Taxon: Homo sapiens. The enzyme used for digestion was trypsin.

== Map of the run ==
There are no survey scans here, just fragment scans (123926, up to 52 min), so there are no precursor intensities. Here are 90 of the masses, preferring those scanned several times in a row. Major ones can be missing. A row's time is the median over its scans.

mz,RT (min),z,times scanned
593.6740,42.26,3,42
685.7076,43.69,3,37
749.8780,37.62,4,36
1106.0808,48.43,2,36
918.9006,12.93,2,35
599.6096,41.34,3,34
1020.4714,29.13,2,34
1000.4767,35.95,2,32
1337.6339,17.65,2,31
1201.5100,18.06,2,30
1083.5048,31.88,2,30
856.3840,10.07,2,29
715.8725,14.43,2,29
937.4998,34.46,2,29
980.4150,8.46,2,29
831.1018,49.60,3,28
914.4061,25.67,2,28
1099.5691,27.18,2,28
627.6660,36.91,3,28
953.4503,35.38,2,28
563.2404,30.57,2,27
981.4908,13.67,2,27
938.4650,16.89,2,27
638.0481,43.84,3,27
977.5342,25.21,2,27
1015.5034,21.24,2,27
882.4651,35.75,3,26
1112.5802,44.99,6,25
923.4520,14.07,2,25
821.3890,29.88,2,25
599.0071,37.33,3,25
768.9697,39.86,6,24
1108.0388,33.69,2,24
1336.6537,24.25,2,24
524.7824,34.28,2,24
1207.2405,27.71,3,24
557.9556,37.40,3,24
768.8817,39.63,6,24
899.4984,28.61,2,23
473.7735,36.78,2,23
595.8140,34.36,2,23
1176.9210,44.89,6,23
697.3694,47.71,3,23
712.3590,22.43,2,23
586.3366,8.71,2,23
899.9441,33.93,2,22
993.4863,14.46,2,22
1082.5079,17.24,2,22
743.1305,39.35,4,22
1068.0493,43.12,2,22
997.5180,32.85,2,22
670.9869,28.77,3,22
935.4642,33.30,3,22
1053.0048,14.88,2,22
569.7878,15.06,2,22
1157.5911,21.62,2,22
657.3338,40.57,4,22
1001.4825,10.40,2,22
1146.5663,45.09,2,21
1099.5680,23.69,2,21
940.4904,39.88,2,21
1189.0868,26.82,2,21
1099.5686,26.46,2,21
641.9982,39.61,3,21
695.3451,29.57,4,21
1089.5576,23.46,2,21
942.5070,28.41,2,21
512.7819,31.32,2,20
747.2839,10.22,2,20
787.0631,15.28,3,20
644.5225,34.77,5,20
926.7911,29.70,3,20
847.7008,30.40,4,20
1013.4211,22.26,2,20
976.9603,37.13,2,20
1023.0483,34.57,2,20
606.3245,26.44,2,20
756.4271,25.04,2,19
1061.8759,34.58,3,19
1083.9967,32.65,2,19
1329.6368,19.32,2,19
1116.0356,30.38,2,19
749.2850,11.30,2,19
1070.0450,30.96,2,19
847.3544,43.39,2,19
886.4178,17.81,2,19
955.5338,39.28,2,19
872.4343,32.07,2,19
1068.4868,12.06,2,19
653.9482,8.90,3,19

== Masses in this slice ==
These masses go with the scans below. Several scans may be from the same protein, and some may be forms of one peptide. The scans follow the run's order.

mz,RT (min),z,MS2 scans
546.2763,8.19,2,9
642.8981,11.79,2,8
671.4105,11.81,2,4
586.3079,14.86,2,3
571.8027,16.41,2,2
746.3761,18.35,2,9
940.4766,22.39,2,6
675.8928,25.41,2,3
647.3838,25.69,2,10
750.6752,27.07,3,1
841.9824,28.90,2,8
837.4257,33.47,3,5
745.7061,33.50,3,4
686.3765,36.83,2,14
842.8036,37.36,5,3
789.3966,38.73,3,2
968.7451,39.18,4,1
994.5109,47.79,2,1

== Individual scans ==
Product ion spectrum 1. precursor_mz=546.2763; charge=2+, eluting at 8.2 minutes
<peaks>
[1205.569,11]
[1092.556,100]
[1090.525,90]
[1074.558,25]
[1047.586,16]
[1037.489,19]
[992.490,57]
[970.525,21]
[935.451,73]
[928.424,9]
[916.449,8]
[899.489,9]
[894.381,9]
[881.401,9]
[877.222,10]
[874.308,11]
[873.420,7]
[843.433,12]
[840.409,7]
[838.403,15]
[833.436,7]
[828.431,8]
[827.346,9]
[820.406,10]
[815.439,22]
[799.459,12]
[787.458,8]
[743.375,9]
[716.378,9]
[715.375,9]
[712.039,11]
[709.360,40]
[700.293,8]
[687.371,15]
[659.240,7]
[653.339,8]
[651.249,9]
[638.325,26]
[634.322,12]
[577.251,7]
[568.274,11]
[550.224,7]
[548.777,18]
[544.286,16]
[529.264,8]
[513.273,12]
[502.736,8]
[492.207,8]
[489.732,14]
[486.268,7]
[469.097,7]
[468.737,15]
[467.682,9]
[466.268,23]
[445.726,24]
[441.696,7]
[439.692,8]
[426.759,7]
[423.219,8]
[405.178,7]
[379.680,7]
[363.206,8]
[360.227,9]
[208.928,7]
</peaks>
Sequence: VGPEAD[Carbamidomethyl]KYR
Estimated probability: 65%
Other possibilities: VGPEADK[Carbamidomethyl]YR, 10%
Source protein: Fibrinogen gamma chain (FGG, P02679), if the peptide is right
Fragment assignments for the first candidate: 466.268 (y3), 638.325 (y4), 709.360 (y5), 838.403 (y6), 935.451 (y7), 992.490 (y8), 820.406 (y6-H2O)

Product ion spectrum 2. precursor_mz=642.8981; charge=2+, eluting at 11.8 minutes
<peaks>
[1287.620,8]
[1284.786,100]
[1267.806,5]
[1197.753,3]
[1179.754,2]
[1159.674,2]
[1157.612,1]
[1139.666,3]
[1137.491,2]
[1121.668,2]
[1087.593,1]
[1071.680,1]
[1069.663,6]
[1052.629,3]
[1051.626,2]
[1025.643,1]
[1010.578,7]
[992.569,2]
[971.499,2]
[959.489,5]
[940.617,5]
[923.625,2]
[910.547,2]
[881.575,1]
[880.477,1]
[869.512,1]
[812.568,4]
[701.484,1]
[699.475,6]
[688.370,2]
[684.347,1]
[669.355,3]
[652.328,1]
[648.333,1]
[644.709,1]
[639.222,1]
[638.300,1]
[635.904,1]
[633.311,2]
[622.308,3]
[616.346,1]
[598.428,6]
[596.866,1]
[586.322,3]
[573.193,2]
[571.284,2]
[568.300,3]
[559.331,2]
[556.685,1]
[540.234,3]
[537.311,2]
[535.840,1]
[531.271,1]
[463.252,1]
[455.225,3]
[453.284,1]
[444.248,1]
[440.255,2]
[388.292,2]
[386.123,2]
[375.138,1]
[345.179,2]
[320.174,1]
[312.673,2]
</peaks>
Sequence: SKEQLTPLIKK
Estimated probability: 99%
Source protein: Apolipoprotein A-II (APOA2, P02652)
Fragment assignments: 388.292 (y3), 598.428 (y5), 699.475 (y6), 812.568 (y7), 940.617 (y8), 1069.663 (y9), 1197.753 (y10), 345.179 (b3), 586.322 (b5), 1010.578 (b9), 1052.629 (y9-NH3), 1179.754 (y10-H2O), 455.225 (b4-H2O), 568.300 (b5-H2O), 669.355 (b6-H2O), 880.477 (b8-NH3), 440.255 (b8-H2O²⁺), 992.569 (b9-H2O), 1121.668 (b10-NH3), 1284.786 (parent)

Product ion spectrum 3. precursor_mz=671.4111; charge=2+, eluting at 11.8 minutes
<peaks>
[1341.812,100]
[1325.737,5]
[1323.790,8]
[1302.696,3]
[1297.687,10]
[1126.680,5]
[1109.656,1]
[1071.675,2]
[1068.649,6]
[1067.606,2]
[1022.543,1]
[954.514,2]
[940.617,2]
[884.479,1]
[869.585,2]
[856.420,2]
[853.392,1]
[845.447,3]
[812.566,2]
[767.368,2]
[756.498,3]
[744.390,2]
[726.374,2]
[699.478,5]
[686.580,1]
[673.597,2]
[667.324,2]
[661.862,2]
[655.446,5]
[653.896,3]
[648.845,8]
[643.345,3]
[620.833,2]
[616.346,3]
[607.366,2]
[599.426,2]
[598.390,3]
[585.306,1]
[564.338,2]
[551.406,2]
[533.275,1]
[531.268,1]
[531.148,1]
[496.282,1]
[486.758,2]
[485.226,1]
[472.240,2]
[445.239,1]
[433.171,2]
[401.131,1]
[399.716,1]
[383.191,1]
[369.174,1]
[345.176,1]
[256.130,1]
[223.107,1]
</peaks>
Sequence: SKE[Carbamidomethyl]QLTPLIKK
Estimated probability: 35%
Source protein: Apolipoprotein A-II (APOA2, P02652), if the peptide is right
Fragment assignments: 699.478 (y6), 812.566 (y7), 940.617 (y8), 1126.680 (y9), 643.345 (b5), 744.390 (b6), 954.514 (b8), 1067.606 (b9), 1109.656 (y9-NH3), 726.374 (b6-H2O), 1341.812 (parent)

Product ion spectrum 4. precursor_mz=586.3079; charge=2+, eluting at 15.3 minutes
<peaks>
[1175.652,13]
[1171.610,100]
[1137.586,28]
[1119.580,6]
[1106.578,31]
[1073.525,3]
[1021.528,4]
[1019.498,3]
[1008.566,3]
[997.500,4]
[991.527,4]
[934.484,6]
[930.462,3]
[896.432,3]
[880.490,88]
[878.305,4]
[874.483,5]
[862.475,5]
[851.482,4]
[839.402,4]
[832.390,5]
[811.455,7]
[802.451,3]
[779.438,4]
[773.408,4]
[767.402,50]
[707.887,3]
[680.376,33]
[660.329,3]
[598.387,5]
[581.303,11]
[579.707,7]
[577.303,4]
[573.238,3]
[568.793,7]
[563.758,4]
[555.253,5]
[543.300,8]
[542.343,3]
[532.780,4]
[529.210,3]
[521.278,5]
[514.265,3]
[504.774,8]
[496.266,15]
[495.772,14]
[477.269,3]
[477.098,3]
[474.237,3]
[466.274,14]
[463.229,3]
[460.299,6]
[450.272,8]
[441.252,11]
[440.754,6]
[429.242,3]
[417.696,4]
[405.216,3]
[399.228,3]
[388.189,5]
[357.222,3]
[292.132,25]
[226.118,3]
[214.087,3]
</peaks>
Sequence: YQISVN[Deamidated]KYR
Estimated probability: 99%
Source protein: Fibrinogen beta chain (FGB, P02675)
Fragment assignments: 466.274 (y3), 581.303 (y4), 680.376 (y5), 767.402 (y6), 880.490 (y7), 440.754 (y7²⁺), 1008.566 (y8), 504.774 (y8²⁺), 292.132 (b2), 405.216 (b3), 997.500 (b8), 862.475 (y7-H2O), 991.527 (y8-NH3), 495.772 (y8-H2O²⁺), 496.266 (y8-NH3²⁺), 388.189 (b3-NH3), 474.237 (b4-H2O), 577.303 (parent-H2O²⁺), 1171.610 (parent)

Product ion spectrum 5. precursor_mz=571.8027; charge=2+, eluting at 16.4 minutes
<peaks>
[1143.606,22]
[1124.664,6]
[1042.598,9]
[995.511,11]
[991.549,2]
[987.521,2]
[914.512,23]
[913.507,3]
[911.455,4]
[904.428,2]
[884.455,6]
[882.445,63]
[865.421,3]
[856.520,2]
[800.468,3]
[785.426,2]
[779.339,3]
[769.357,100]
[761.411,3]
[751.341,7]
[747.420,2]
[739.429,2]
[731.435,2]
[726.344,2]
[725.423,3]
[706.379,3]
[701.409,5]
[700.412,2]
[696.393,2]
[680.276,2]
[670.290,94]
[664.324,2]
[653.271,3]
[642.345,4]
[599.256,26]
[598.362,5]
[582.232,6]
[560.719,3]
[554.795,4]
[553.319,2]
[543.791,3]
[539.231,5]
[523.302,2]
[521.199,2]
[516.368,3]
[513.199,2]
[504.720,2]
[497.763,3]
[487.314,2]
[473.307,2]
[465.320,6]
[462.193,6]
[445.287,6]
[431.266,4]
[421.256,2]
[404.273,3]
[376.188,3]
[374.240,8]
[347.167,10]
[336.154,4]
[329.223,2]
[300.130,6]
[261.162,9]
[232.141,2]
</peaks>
Sequence: FLIVAHDDGR
Estimated probability: 99%
Source protein: Fascin (FSCN1, Q16658)
Fragment assignments: 232.141 (y2), 347.167 (y3), 462.193 (y4), 599.256 (y5), 300.130 (y5²⁺), 670.290 (y6), 769.357 (y7), 882.445 (y8), 995.511 (y9), 261.162 (b2), 374.240 (b3), 473.307 (b4), 911.455 (b8), 582.232 (y5-NH3), 653.271 (y6-NH3), 751.341 (y7-H2O), 865.421 (y8-NH3), 421.256 (int IVAH)

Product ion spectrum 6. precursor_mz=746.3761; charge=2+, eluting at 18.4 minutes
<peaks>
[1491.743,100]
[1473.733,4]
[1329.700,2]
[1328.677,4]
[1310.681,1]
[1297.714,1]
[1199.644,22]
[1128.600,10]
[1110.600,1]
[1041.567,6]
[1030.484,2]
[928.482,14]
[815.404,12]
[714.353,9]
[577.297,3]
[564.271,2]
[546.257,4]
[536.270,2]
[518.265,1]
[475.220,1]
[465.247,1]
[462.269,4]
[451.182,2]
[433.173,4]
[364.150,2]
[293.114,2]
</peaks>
Sequence: YEASILTHDSSIR
Estimated probability: 99%
Source protein: Fibrinogen gamma chain (FGG, P02679)
Fragment assignments: 462.269 (y4), 577.297 (y5), 714.353 (y6), 815.404 (y7), 928.482 (y8), 1041.567 (y9), 1128.600 (y10), 1199.644 (y11), 1328.677 (y12), 293.114 (b2), 364.150 (b3), 451.182 (b4), 564.271 (b5), 1030.484 (b9), 1110.600 (y10-H2O), 1310.681 (y12-H2O), 433.173 (b4-H2O), 546.257 (b5-H2O), 536.270 (a5), 1491.743 (parent)

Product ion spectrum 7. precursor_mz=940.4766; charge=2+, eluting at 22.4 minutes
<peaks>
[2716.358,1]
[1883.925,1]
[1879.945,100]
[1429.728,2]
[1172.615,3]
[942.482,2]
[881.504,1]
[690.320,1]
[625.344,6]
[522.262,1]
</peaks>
Sequence: SSYLAWYQQKPGQAPR
Estimated probability: 90%
Source protein: Immunoglobulin kappa variable 3-20 (IGKV3-20, P01619) (or a close relative)
Fragment assignments: 625.344 (y6), 881.504 (y8), 1172.615 (y10), 1429.728 (y12), 522.262 (b5), 690.320 (b6-H2O), 1879.945 (parent)

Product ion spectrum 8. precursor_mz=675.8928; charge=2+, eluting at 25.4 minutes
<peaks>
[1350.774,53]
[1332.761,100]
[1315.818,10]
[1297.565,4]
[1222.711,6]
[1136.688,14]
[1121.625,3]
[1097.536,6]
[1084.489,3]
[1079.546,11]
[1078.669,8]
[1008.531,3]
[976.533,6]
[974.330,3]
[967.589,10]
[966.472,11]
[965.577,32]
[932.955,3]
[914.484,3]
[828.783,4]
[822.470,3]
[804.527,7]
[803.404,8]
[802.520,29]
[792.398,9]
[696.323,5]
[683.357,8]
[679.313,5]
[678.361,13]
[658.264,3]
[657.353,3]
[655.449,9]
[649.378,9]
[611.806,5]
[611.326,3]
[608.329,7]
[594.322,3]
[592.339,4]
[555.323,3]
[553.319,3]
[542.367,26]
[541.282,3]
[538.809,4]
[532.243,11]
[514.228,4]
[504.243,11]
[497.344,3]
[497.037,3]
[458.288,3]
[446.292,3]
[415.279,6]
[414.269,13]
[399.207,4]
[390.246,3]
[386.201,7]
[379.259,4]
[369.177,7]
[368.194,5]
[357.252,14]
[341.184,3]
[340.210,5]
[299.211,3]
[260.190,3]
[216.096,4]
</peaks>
Sequence: QSGLYFIK[Carbamidomethyl]PLK
Estimated probability: 70%
Source protein: Fibrinogen gamma chain (FGG, P02679), if the peptide is right
Fragment assignments: 357.252 (y3), 542.367 (y4), 655.449 (y5), 802.520 (y6), 965.577 (y7), 1078.669 (y8), 1222.711 (y10), 216.096 (b2), 386.201 (b4), 696.323 (b6), 368.194 (b4-H2O), 369.177 (b4-NH3), 532.243 (b5-NH3), 679.313 (b6-NH3), 792.398 (b7-NH3), 976.533 (b8-H2O), 594.322 (b10-NH3²⁺), 1350.774 (parent)

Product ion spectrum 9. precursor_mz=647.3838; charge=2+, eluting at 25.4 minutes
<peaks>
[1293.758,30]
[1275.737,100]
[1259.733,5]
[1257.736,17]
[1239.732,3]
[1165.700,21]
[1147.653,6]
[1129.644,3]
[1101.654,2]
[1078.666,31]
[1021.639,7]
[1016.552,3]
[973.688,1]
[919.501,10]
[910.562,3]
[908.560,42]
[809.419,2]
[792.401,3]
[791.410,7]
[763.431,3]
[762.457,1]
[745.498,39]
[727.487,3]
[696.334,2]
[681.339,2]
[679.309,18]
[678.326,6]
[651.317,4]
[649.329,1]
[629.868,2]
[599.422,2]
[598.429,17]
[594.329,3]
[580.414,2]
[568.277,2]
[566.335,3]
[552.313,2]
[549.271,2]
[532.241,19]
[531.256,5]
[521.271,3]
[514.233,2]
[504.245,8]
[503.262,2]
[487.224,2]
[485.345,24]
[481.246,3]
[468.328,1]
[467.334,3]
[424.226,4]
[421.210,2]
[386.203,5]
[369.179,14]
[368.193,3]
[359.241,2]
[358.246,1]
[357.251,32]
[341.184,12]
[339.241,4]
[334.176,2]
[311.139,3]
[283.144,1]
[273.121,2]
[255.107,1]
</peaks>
Sequence: QSGLYFIKPLK
Estimated probability: 99%
Source protein: Fibrinogen gamma chain (FGG, P02679)
Fragment assignments: 357.251 (y3), 485.345 (y4), 598.429 (y5), 745.498 (y6), 908.560 (y7), 1021.639 (y8), 1078.666 (y9), 1165.700 (y10), 273.121 (b3), 386.203 (b4), 549.271 (b5), 696.334 (b6), 809.419 (b7), 1147.653 (b10), 339.241 (y3-H2O), 467.334 (y4-H2O), 255.107 (b3-H2O), 368.193 (b4-H2O), 369.179 (b4-NH3), 531.256 (b5-H2O), 532.241 (b5-NH3), 678.326 (b6-H2O), 679.309 (b6-NH3), 791.410 (b7-H2O), 792.401 (b7-NH3), 919.501 (b8-H2O), 1016.552 (b9-H2O), 1129.644 (b10-H2O), 521.271 (a5), 1293.758 (parent), 283.144 (int YF-CO), 311.139 (int YF), 334.176 (int GLY), 421.210 (int SGLY), 424.226 (int LYF), 481.246 (int GLYF)

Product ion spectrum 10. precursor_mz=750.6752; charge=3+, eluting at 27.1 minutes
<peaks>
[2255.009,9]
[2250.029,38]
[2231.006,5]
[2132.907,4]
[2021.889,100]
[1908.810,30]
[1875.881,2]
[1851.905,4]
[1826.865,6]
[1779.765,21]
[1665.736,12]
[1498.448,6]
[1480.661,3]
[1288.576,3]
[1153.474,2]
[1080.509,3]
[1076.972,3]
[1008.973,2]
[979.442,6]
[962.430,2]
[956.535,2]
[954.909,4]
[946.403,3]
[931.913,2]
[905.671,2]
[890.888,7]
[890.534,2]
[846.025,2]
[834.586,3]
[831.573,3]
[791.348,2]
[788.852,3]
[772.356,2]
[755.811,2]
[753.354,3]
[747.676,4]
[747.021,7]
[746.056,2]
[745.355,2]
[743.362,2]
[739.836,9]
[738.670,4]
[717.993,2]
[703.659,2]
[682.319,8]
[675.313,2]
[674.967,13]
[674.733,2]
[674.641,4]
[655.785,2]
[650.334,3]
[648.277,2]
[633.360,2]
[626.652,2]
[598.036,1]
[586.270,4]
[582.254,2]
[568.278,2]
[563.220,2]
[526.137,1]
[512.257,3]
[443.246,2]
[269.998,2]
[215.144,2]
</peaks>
Sequence: VELEDWN[Deamidated]GRTSTADYAM[Oxidation]FK
Estimated probability: 99%
Source protein: Fibrinogen gamma chain (FGG, P02679)
Fragment assignments: 512.257 (y4), 675.313 (y5), 962.430 (y8), 682.319 (y12²⁺), 739.836 (y13²⁺), 1779.765 (y15), 1908.810 (y16), 954.909 (y16²⁺), 2021.889 (y17), 586.270 (b5), 772.356 (b6), 1288.576 (b11), 946.403 (y16-NH3²⁺), 2132.907 (y18-H2O)

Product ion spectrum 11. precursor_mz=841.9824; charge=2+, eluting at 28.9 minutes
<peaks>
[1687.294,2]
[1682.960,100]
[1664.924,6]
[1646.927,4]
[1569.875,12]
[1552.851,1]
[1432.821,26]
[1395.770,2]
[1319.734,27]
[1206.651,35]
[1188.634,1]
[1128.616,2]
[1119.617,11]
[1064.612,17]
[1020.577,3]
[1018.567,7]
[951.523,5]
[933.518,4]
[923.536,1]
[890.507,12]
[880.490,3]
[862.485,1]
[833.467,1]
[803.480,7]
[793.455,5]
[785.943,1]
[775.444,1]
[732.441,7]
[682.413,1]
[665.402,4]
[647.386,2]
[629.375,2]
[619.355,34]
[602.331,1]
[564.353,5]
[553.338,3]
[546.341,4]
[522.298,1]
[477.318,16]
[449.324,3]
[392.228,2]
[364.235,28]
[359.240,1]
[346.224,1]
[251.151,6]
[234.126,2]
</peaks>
Sequence: IHLISTQSAIPYALR
Estimated probability: 99%
Source protein: Fibrinogen gamma chain (FGG, P02679)
Fragment assignments: 359.240 (y3), 522.298 (y4), 619.355 (y5), 732.441 (y6), 803.480 (y7), 890.507 (y8), 1018.567 (y9), 1119.617 (y10), 1206.651 (y11), 1319.734 (y12), 1432.821 (y13), 1569.875 (y14), 251.151 (b2), 364.235 (b3), 477.318 (b4), 564.353 (b5), 665.402 (b6), 793.455 (b7), 880.490 (b8), 951.523 (b9), 1064.612 (b10), 1395.770 (b13), 602.331 (y5-NH3), 1188.634 (y11-H2O), 1552.851 (y14-NH3), 346.224 (b3-H2O), 546.341 (b5-H2O), 647.386 (b6-H2O), 775.444 (b7-H2O), 862.485 (b8-H2O), 933.518 (b9-H2O), 449.324 (a4), 923.536 (a9), 833.467 (parent-NH3²⁺), 1682.960 (parent)

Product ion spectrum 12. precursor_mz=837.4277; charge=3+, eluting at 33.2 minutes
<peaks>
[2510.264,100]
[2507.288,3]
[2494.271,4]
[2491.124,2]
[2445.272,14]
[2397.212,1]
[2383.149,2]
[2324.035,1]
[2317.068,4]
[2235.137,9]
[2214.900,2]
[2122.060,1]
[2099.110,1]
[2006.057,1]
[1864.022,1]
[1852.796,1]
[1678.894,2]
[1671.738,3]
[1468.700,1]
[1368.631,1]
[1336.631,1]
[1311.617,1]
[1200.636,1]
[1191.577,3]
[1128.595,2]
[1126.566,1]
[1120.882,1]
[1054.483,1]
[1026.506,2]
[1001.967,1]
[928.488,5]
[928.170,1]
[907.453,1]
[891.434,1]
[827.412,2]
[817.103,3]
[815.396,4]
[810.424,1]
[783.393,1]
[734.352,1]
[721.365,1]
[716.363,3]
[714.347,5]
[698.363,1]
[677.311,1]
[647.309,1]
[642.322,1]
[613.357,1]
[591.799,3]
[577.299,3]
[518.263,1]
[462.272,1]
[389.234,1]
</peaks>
Against scan 6, this peptide measures about 1018.52 Da heavier. Shared peaks include that scan's y4, y5, y6, y7, y8 and y10. Moved by the same mass: scan 6's b2 to 1311.617 (b10 here).
Sequence: KM[Oxidation]LEEIMKYEASILTHDSSIR
Estimated probability: 99%
Source protein: Fibrinogen gamma chain (FGG, P02679)
Fragment assignments: 462.272 (y4), 577.299 (y5), 714.347 (y6), 815.396 (y7), 928.488 (y8), 1128.595 (y10), 810.424 (y14²⁺), 2122.060 (y18), 2235.137 (y19), 1191.577 (y20²⁺), 518.263 (b4), 647.309 (b5), 891.434 (b7), 591.799 (b9²⁺), 1311.617 (b10), 783.393 (b13-NH3²⁺), 2510.264 (parent)

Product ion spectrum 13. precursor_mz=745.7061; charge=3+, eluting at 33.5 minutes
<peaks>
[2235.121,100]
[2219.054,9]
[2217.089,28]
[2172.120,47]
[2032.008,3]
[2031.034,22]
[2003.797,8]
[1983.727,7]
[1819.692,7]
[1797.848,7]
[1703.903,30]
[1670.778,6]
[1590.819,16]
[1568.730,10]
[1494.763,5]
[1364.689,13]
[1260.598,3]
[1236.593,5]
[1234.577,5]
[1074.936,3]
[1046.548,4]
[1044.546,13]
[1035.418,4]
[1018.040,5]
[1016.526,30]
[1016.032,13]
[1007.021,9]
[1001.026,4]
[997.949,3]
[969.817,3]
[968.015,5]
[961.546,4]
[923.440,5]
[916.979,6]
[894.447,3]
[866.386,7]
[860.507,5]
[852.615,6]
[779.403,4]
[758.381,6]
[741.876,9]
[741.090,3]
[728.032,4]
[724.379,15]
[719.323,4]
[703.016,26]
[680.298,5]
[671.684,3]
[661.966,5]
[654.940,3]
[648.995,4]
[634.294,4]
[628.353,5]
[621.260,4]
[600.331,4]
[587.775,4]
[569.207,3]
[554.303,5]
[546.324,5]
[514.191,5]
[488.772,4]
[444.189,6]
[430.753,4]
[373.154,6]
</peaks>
Sequence: M[Oxidation]GPTELLIEMEDWKGDKVK
Estimated probability: 99%
Source protein: Fibrinogen beta chain (FGB, P02675)
Fragment assignments: 546.324 (y5), 860.507 (y7), 430.753 (y7²⁺), 1590.819 (y13), 1703.903 (y14), 916.979 (y15²⁺), 2031.034 (y17), 1016.032 (y17²⁺), 1044.546 (y18²⁺), 758.381 (b7), 1260.598 (b11), 1007.021 (y17-H2O²⁺), 514.191 (b5-H2O), 1797.848 (b16-CH4SO), 724.379 (parent-CH4SO³⁺), 2235.121 (parent), 1016.526 (y17²⁺+i)

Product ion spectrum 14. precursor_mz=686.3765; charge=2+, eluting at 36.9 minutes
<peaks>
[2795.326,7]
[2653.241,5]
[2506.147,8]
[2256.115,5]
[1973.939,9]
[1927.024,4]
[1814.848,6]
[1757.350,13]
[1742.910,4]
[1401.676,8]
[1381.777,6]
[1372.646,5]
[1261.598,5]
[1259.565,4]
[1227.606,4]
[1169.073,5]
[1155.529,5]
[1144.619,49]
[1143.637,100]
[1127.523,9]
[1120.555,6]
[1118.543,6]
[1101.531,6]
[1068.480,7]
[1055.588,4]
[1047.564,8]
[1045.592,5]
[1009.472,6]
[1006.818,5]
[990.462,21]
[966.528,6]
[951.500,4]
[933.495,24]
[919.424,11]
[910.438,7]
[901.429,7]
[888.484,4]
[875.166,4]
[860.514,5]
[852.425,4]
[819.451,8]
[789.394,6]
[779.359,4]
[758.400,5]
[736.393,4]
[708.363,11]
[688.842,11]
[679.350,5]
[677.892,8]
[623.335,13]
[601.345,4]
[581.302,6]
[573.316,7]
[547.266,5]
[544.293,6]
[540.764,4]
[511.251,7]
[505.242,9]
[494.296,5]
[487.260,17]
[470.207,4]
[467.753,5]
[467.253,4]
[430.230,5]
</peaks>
Sequence: no peptide assigned

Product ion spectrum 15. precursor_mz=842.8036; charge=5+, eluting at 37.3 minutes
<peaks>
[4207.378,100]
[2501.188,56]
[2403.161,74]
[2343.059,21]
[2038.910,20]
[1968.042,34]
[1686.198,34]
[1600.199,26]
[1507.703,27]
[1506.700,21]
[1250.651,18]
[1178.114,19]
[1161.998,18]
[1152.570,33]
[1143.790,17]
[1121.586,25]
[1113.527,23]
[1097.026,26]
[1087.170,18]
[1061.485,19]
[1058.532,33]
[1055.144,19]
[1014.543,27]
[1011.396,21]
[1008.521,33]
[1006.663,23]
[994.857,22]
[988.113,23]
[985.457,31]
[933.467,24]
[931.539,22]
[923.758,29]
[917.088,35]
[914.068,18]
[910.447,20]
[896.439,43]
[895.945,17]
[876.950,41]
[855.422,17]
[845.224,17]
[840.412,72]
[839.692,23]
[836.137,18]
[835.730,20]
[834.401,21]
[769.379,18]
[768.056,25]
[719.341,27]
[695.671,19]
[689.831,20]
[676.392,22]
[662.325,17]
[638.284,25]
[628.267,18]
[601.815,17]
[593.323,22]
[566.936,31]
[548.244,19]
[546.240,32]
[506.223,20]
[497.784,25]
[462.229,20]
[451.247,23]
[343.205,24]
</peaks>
Sequence: unassigned

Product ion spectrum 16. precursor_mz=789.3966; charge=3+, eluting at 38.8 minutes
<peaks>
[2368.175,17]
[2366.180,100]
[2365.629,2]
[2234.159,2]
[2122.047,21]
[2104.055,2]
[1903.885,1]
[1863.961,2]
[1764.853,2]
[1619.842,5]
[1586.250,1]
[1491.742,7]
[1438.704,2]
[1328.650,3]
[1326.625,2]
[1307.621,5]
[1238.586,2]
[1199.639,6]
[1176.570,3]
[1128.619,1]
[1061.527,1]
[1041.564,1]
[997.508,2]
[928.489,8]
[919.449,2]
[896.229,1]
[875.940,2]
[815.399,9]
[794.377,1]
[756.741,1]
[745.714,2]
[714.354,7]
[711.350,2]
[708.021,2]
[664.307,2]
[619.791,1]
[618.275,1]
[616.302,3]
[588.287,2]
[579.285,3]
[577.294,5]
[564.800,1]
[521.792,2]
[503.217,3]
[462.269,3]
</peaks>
Against scan 6, the neutral mass is about 874.43 Da heavier. The peaks in common include that scan's y4, y5, y6, y7, y8, y9 and y11. Shifted by that mass: scan 6's b3 to 1238.586 (b10 here), b5 to 1438.704 (b12 here).
Sequence: MLEEIMKYEASILTHDSSIR
Estimated probability: 99%
Source protein: Fibrinogen gamma chain (FGG, P02679)
Fragment assignments: 462.269 (y4), 577.294 (y5), 714.354 (y6), 815.399 (y7), 928.489 (y8), 1041.564 (y9), 564.800 (y10²⁺), 1199.639 (y11), 1491.742 (y13), 1619.842 (y14), 875.940 (y15²⁺), 1863.961 (y16), 2122.047 (y18), 1061.527 (y18²⁺), 708.021 (y18³⁺), 745.714 (y19³⁺), 503.217 (b4), 616.302 (b5), 1238.586 (b10), 619.791 (b10²⁺), 1438.704 (b12), 2104.055 (y18-H2O), 2366.180 (parent)

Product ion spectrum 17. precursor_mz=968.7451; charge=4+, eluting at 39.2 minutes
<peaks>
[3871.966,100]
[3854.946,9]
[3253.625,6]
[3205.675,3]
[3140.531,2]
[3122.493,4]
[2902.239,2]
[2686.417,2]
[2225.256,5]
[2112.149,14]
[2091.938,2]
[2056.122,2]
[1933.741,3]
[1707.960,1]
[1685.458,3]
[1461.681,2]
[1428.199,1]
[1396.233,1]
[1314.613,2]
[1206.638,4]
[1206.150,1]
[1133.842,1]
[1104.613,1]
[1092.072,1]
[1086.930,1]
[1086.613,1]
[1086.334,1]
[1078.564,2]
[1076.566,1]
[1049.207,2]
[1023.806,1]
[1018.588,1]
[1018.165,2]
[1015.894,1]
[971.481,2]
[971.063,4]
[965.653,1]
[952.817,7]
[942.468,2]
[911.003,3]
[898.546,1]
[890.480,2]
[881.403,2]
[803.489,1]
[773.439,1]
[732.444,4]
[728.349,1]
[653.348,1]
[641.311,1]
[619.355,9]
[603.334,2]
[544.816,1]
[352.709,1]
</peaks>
Relative to scan 11, the neutral mass is about 2189.00 Da heavier. The peaks in common include scan 11's y5, y6, y7, y9 and y11. Moved by the same mass: that scan's b9 to 3140.531 (b29 here), b10 to 3253.625 (b30 here).
Sequence: EGFGHLSPTGTTEFWLGN[Deamidated]EKIHLISTQSAIPYALR
Estimated probability: 60%
Source protein: Fibrinogen gamma chain (FGG, P02679), if the peptide is right
Fragment assignments: 619.355 (y5), 732.444 (y6), 803.489 (y7), 1018.588 (y9), 1206.638 (y11), 2112.149 (y19), 2225.256 (y20), 1206.150 (y21²⁺), 641.311 (b6), 728.349 (b7), 1314.613 (b13), 1461.681 (b14), 3140.531 (b29), 3253.625 (b30), 1104.613 (y20-NH3²⁺), 3122.493 (b29-H2O)

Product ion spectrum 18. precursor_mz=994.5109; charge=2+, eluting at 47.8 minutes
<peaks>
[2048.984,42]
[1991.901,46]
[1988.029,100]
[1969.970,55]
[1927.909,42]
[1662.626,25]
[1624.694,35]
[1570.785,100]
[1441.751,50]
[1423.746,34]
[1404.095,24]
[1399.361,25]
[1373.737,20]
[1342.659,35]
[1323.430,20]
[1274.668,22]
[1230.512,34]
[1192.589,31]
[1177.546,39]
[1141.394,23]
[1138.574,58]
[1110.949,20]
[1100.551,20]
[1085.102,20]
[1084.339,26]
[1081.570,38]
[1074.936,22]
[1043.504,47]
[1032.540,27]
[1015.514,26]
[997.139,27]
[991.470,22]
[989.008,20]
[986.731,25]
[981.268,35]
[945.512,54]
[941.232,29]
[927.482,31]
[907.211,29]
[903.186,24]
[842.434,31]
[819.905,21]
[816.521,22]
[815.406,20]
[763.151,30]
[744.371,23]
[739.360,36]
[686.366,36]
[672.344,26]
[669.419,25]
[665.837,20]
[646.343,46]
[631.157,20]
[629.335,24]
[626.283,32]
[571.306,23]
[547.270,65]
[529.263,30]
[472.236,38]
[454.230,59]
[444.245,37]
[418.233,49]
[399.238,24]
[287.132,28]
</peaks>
Sequence: AGTELVNFLSYFVELGTQ
Estimated probability: 90%
Source protein: Apolipoprotein A-II (APOA2, P02652)
Fragment assignments: 418.233 (y4), 547.270 (y5), 646.343 (y6), 1043.504 (y9), 472.236 (b5), 571.306 (b6), 945.512 (b9), 1032.540 (b10), 1342.659 (b12), 1441.751 (b13), 1570.785 (b14), 287.132 (y3-H2O), 529.263 (y5-H2O), 1138.574 (y10-H2O), 454.230 (b5-H2O), 815.406 (b8-NH3), 927.482 (b9-H2O), 1015.514 (b10-NH3), 1423.746 (b13-H2O), 444.245 (a5)

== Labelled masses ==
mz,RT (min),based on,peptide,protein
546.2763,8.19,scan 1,VGPEAD[Carbamidomethyl]KYR (uncertain),"FGG, if the peptide is right"
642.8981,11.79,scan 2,SKEQLTPLIKK,APOA2
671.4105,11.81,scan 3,SKE[Carbamidomethyl]QLTPLIKK (only a guess),"APOA2, if the peptide is right"
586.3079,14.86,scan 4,YQISVN[Deamidated]KYR,FGB
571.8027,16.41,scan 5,FLIVAHDDGR,FSCN1
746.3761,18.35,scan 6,YEASILTHDSSIR,FGG
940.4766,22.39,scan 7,SSYLAWYQQKPGQAPR,IGKV3-20 (or a close relative)
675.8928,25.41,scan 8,QSGLYFIK[Carbamidomethyl]PLK (uncertain),"FGG, if the peptide is right"
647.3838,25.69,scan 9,QSGLYFIKPLK,FGG
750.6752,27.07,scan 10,VELEDWN[Deamidated]GRTSTADYAM[Oxidation]FK,FGG
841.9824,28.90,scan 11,IHLISTQSAIPYALR,FGG
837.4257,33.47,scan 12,KM[Oxidation]LEEIMKYEASILTHDSSIR,FGG
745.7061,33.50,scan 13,M[Oxidation]GPTELLIEMEDWKGDKVK,FGB
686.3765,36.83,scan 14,unassigned,-
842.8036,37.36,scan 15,unassigned,-
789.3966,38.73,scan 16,MLEEIMKYEASILTHDSSIR,FGG
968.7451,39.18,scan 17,EGFGHLSPTGTTEFWLGN[Deamidated]EKIHLISTQSAIPYALR (uncertain),"FGG, if the peptide is right"
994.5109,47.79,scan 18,AGTELVNFLSYFVELGTQ,APOA2

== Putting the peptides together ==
- Scans 2 and 18: 2 peptides of Apolipoprotein A-II (APOA2, P02652). These scans cover residues 68-96 of its 100 residues. Scan 3 may belong here too.
- Scans 4 and 13: 2 peptides of Fibrinogen beta chain (FGB, P02675). These scans cover residues 335-353 and 368-376 of its 491 residues.
- Scans 6, 9, 10, 11, 12 and 16: 6 peptides of Fibrinogen gamma chain (FGG, P02679). These scans cover residues 114-134, 189-199 and 259-292 of its 453 residues. Scans 1, 8 and 17 may belong here too.